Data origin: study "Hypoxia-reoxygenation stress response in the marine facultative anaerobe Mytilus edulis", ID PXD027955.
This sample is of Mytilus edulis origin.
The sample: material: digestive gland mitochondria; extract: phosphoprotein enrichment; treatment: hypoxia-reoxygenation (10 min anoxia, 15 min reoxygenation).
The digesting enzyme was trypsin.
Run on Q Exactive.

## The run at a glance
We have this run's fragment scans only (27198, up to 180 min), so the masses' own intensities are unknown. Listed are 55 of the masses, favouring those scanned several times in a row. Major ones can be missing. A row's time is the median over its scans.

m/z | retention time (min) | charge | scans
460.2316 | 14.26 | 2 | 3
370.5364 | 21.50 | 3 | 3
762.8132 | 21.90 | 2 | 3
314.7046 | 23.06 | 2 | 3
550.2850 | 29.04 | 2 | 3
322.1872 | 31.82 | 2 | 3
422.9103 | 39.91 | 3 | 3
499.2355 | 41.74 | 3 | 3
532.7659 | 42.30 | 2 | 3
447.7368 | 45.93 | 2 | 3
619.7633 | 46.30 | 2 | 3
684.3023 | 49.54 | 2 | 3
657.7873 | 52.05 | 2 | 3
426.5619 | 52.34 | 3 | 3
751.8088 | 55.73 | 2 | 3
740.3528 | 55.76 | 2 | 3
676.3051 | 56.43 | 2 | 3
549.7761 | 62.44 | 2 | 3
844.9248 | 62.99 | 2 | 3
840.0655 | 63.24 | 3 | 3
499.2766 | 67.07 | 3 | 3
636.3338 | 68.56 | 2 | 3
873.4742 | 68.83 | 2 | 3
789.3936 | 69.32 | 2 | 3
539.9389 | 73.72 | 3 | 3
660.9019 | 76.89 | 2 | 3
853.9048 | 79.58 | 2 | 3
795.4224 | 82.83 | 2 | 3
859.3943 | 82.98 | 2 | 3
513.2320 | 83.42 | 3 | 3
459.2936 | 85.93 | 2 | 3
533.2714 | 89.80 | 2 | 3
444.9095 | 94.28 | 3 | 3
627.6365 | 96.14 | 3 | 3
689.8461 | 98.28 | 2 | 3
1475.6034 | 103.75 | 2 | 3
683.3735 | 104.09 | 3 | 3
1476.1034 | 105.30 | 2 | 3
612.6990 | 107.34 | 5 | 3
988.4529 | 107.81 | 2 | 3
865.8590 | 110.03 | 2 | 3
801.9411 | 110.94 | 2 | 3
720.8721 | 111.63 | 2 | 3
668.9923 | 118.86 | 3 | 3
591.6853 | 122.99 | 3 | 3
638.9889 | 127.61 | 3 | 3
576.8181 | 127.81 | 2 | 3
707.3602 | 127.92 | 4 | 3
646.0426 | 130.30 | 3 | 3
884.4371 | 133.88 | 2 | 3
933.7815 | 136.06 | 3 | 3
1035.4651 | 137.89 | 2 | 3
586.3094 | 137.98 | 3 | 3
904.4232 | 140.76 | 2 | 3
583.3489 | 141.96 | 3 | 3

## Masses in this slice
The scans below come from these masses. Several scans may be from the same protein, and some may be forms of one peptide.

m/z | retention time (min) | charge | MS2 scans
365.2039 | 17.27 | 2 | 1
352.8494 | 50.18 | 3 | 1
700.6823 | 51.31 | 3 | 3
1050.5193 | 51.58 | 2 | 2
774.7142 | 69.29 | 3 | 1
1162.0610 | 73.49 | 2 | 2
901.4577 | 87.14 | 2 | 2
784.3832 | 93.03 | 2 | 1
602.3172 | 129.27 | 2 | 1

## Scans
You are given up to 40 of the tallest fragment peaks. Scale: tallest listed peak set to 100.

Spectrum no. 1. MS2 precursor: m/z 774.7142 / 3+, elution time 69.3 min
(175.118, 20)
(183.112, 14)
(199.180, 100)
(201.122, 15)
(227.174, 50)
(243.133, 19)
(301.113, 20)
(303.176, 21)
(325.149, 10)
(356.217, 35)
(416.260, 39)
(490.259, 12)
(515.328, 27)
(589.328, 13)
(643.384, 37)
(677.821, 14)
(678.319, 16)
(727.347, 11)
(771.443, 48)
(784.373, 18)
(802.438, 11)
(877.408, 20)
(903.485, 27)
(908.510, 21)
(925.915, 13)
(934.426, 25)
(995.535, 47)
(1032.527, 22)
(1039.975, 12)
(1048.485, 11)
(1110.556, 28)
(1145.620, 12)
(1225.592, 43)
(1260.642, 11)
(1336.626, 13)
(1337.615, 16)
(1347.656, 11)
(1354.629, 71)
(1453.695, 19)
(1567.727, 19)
Peptide: IIEVNGENVEDDSHQQVIQR
Posterior probability: 99%
Interpreted peaks: 199.18 is a2, 1354.63 is y11, 227.17 is b2, 771.44 is y6, 995.54 is y8, 1225.59 is y10, 416.26 is y3, 643.38 is y5, 356.22 is b3, 1110.56 is y9, 515.33 is y4, 934.43 is y16^2, 908.51 is y7, 303.18 is y2, 301.11 is internal NGE, 877.41 is y15^2, 175.12 is y1, 1567.73 is y13, 1453.70 is y12, 243.13 is internal IE, 784.37 is y13^2, 678.32 is y11^2 isotope, 677.82 is y11^2, 1336.63 is y11-18, 925.92 is y16-17^2, 1039.98 is y18-17^2, 1048.49 is y18^2, 727.35 is y12^2
Apparently also in the isolation window: NSSDLETNVVSVER, 2+, precursor 774.87. Ions: 490.26 is y4, 589.33 is y5, 802.44 is y7, 903.49 is y8, 1032.53 is y9, 1260.64 is y11

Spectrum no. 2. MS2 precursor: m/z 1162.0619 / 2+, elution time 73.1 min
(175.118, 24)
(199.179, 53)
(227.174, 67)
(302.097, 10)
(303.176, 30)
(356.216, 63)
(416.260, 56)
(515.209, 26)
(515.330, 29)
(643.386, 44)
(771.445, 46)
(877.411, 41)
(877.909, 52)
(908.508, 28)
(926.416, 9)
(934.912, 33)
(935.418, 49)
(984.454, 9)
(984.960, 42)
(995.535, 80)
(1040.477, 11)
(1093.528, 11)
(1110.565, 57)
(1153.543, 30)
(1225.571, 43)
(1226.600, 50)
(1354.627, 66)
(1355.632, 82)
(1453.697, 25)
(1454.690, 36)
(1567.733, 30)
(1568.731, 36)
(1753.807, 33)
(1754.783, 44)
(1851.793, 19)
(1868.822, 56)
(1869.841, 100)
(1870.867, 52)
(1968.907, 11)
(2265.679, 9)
Compared with scan 1, this peptide measures about 0.99 Da heavier. The peaks in common include that scan's y7, y8, y9, y10, y11, y12, y13 and y15^2. Shifted by that mass, divided by the ion's charge: that scan's y16^2 to 934.91.
Peptide: IIEVN(deam)GENVEDDSHQQVIQR
Posterior probability: 95%
Interpreted peaks: 1869.84 is y16 isotope, 1355.63 is y11 isotope, 995.54 is y8, 227.17 is b2, 1354.63 is y11, 356.22 is b3, 1110.57 is y9, 416.26 is y3, 1868.82 is y16, 199.18 is a2, 877.91 is y15^2 isotope, 935.42 is y16^2 isotope, 771.45 is y6, 643.39 is y5, 1225.57 is y10, 877.41 is y15^2, 1454.69 is y12 isotope, 1568.73 is y13 isotope, 934.91 is y16^2, 1753.81 is y15, 1567.73 is y13, 303.18 is y2, 1153.54 is parent-17^2, 515.33 is y4, 908.51 is y7, 1453.70 is y12, 175.12 is y1, 1851.79 is y16-17, 1093.53 is y9-17, 302.10 is internal N(deam)GE, 926.42 is y16-17^2, 984.45 is y17^2

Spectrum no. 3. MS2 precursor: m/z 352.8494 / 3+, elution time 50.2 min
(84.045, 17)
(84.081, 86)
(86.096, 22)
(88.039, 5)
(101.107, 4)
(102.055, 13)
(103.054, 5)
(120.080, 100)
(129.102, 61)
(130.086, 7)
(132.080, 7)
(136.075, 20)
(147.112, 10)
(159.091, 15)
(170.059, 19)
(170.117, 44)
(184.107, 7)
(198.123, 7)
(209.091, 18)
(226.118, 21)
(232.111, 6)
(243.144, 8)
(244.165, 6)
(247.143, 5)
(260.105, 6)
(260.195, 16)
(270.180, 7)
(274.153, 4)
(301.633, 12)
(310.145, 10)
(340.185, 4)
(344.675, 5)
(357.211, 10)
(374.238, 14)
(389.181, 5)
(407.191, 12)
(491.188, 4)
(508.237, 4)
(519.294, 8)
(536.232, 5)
Peptide: KYDEFNKL
Posterior probability: 99%
Interpreted peaks: 120.08 is Imm-F, 84.08 is Imm-K-17, 86.10 is Imm-L/I, 136.08 is Imm-Y, 84.05 is Imm-E-18, 260.20 is y2, 374.24 is y3, 102.06 is Imm-E, 407.19 is b3, 357.21 is y3-17, 260.11 is b4-17^2, 88.04 is Imm-D, 389.18 is b3-18, 536.23 is b4, 508.24 is a4, 101.11 is a1, 274.15 is b2-18

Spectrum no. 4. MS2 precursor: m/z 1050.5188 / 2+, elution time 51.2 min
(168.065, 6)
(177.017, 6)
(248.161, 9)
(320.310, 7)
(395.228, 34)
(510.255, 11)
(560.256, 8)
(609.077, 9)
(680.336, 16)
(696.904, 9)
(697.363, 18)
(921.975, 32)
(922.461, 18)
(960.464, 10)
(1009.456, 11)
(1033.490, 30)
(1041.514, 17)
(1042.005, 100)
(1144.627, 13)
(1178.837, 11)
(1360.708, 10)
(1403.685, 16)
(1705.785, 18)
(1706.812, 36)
Peptide: QEPVSRPPPTSSNGGVDFTK
Posterior probability: 90%
Interpreted peaks: 1042.01 is parent-17^2, 395.23 is y3, 921.98 is y18^2, 697.36 is b6, 1041.51 is parent-18^2, 1403.69 is y14, 680.34 is b6-17, 510.26 is y4, 248.16 is y2

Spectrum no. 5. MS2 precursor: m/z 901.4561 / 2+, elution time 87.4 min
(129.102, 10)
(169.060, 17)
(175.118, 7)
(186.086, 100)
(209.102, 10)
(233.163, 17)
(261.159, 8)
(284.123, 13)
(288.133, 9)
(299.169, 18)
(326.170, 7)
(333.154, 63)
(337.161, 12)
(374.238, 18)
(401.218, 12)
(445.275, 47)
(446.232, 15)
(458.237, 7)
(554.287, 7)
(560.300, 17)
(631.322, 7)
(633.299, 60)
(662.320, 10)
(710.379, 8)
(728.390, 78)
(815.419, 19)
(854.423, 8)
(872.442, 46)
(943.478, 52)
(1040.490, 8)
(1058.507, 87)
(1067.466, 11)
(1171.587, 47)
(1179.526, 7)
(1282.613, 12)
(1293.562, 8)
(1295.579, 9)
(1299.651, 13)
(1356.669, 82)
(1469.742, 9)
Peptide: GQFIGQIDAGSPADAGGLK
Posterior probability: 99%
Interpreted peaks: 186.09 is b2, 1058.51 is y12, 1356.67 is y15, 728.39 is y8, 333.15 is b3, 943.48 is y11, 445.28 is y5, 872.44 is y10, 815.42 is y9, 299.17 is internal IGQ, 374.24 is y4, 233.16 is internal FI-28, 560.30 is y6, 169.06 is b2-17, 1299.65 is y14, 284.12 is internal PAD, 1282.61 is y14-17, 129.10 is y1-18, 1469.74 is y16, 261.16 is internal FI, 1040.49 is y12-18, 710.38 is y8-18, 631.32 is b6

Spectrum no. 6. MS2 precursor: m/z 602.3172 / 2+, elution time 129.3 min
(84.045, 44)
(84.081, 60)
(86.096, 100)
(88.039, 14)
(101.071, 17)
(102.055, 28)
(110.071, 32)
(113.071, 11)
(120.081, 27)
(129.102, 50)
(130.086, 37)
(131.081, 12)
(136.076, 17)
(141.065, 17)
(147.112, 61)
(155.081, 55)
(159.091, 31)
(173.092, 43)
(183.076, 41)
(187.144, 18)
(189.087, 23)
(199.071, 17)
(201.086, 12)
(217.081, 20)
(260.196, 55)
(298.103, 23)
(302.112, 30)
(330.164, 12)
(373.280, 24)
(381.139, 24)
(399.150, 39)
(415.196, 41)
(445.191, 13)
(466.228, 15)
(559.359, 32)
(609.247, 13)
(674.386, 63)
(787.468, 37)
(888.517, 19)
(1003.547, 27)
Peptide: EADTLDWLLK
Posterior probability: 99%
Interpreted peaks: 86.10 is Imm-L/I, 674.39 is y5, 147.11 is y1, 84.08 is Imm-K-17, 260.20 is y2, 129.10 is y1-18, 84.05 is Imm-E-18, 173.09 is a2, 415.20 is internal LDW, 183.08 is b2-18, 399.15 is b4-18, 787.47 is y6, 130.09 is y1-17, 559.36 is y4, 159.09 is Imm-W, 302.11 is internal DW, 102.06 is a1, 1003.55 is y8, 373.28 is y3, 298.10 is b3-18, 189.09 is internal DT-28, 217.08 is internal DT, 888.52 is y7, 199.07 is internal DT-18, 88.04 is Imm-D, 445.19 is internal DTLD, 201.09 is b2, 330.16 is internal DTL

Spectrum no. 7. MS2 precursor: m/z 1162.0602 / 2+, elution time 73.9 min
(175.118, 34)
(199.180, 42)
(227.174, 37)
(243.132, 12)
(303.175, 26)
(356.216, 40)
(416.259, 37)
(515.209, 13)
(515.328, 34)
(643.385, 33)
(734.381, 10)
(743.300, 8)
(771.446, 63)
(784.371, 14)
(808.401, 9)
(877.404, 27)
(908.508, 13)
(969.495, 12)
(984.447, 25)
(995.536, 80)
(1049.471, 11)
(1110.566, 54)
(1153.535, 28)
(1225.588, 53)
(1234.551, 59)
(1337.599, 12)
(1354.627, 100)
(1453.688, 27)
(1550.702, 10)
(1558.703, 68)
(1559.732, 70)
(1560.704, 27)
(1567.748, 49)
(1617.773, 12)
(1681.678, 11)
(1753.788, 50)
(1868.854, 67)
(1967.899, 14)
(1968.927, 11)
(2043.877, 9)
Same precursor as scan 2. Shared peaks include that scan's y10, y11, y12, y13, y15, y15^2, y16 and y17^2.
Peptide: IIEVN(deam)GENVEDDSHQQVIQR
Posterior probability: 99%
Interpreted peaks: 1354.63 is y11, 995.54 is y8, 1868.85 is y16, 771.45 is y6, 1110.57 is y9, 1225.59 is y10, 1753.79 is y15, 1567.75 is y13, 199.18 is a2, 356.22 is b3, 227.17 is b2, 416.26 is y3, 515.33 is y4, 175.12 is y1, 643.39 is y5, 1153.54 is parent-17^2, 1453.69 is y12, 877.40 is y15^2, 303.18 is y2, 984.45 is y17^2, 784.37 is y13^2, 1967.90 is y17, 908.51 is y7, 1337.60 is y11-17, 969.50 is b9, 243.13 is internal IE, 1550.70 is y13-17

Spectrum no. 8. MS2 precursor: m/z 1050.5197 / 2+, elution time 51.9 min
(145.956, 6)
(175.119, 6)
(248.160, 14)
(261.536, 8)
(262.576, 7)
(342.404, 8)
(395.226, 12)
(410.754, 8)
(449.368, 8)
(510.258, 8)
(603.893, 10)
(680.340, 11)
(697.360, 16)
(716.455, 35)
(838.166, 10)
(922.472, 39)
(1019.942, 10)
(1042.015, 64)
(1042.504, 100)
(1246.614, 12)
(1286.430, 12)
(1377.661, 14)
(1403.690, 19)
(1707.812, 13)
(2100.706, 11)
Same precursor as scan 4. Shared peaks include that scan's b6, y2, y3, y4 and y14.
Peptide: QEPVSRPPPTSSNGGVDFTK
Posterior probability: 90%
Interpreted peaks: 1042.02 is parent-17^2, 1403.69 is y14, 697.36 is b6, 248.16 is y2, 1377.66 is b13, 395.23 is y3, 1246.61 is b12-17, 680.34 is b6-17, 510.26 is y4

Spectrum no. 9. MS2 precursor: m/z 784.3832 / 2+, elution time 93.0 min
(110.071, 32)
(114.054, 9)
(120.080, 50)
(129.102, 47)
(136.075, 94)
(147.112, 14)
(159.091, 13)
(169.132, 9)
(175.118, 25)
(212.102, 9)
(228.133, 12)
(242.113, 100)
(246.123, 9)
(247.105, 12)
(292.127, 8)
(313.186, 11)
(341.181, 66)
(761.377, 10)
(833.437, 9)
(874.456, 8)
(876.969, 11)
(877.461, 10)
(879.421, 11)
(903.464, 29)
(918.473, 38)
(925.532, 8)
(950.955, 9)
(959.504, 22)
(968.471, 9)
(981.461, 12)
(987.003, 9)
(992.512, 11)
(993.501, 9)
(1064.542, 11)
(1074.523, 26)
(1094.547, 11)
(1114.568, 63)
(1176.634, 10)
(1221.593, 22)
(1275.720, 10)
Peptide: QFAFDLENNKWR
Posterior probability: 90%
Interpreted peaks: 120.08 is Imm-F, 1074.52 is y8, 175.12 is y1, 959.50 is y7, 1221.59 is y9, 159.09 is Imm-W

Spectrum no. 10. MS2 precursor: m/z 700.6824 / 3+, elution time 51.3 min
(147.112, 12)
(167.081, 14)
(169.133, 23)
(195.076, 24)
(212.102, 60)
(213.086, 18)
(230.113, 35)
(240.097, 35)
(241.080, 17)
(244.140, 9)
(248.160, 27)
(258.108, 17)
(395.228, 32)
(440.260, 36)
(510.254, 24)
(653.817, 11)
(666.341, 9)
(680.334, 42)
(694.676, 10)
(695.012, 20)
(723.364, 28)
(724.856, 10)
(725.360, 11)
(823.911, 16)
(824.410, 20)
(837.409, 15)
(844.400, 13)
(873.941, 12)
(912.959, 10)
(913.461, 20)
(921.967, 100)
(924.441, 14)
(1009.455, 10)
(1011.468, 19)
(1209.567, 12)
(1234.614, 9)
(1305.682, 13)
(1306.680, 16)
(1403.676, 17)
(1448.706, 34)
Same neutral mass as scan 8, in a different charge state. The peaks in common include scan 8's y2, y3, y4 and y14.
Peptide: QEPVSRPPPTSSNGGVDFTK
Posterior probability: 99%
Interpreted peaks: 921.97 is y18^2, 680.33 is b6-17, 440.26 is internal PVSR, 240.10 is b2-18, 230.11 is a2, 395.23 is y3, 723.36 is y7, 248.16 is y2, 510.25 is y4, 913.46 is y18-17^2, 824.41 is y16^2 isotope, 695.01 is parent-17^3, 1011.47 is y10, 1403.68 is y14, 241.08 is b2-17, 258.11 is b2, 823.91 is y16^2, 837.41 is y8, 924.44 is y9, 844.40 is b17-18^2, 1209.57 is y12, 147.11 is y1, 653.82 is y13^2, 912.96 is y18-18^2, 694.68 is parent-18^3, 244.14 is internal SR, 666.34 is y6

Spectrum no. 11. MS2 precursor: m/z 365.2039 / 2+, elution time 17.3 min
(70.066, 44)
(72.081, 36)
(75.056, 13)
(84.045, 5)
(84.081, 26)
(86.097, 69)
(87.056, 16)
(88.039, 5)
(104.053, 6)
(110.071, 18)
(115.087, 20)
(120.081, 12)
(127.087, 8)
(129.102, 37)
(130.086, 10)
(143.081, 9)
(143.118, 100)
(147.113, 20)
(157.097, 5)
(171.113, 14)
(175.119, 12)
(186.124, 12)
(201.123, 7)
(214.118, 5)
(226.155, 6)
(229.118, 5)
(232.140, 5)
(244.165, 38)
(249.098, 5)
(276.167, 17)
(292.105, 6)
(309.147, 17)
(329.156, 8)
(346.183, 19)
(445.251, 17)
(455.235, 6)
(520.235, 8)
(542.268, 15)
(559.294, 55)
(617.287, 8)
Peptide: GINVNGR
Posterior probability: 99%
Interpreted peaks: 143.12 is a2, 86.10 is Imm-L/I, 559.29 is y5, 72.08 is Imm-V, 346.18 is y3, 445.25 is y4, 87.06 is Imm-N, 542.27 is y5-17, 171.11 is b2, 175.12 is y1, 186.12 is internal NV-28, 329.16 is y3-17, 214.12 is internal NV, 232.14 is y2

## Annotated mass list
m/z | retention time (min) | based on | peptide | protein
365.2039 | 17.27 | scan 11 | GINVNGR | SLC9A3R1 (A0A8S3PUB7)
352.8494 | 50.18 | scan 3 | KYDEFNKL | SLC9A3R1 (A0A8S3PUB7)
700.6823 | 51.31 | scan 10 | QEPVSRPPPTSSNGGVDFTK | SLC9A3R1 (A0A8S3PUB7)
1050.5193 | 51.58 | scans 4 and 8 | QEPVSRPPPTSSNGGVDFTK | SLC9A3R1 (A0A8S3PUB7)
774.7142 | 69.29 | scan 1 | IIEVNGENVEDDSHQQVIQR | SLC9A3R1 (A0A8S3PUB7)
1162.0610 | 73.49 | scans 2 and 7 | IIEVN(deam)GENVEDDSHQQVIQR | SLC9A3R1 (A0A8S3PUB7)
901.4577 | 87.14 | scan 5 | GQFIGQIDAGSPADAGGLK | SLC9A3R1 (A0A8S3PUB7)
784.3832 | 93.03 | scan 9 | QFAFDLENNKWR | Uncharacterized protein (A0A8S3UCC4)
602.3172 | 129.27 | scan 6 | EADTLDWLLK | Uncharacterized protein (A0A8S3UCC4)

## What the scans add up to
- Scans 1, 2, 3, 4, 5, 7, 8, 10 and 11: 5 peptides of SLC9A3R1 (MEDL_3036, A0A8S3PUB7). These scans cover residues 360-378, 383-402, 427-433, 477-496 and 524-531 of its 531 residues.
- Scans 6 and 9: 2 peptides of Uncharacterized protein (MEDL_52148, A0A8S3UCC4). These scans cover residues 165-174 and 227-238 of its 346 residues.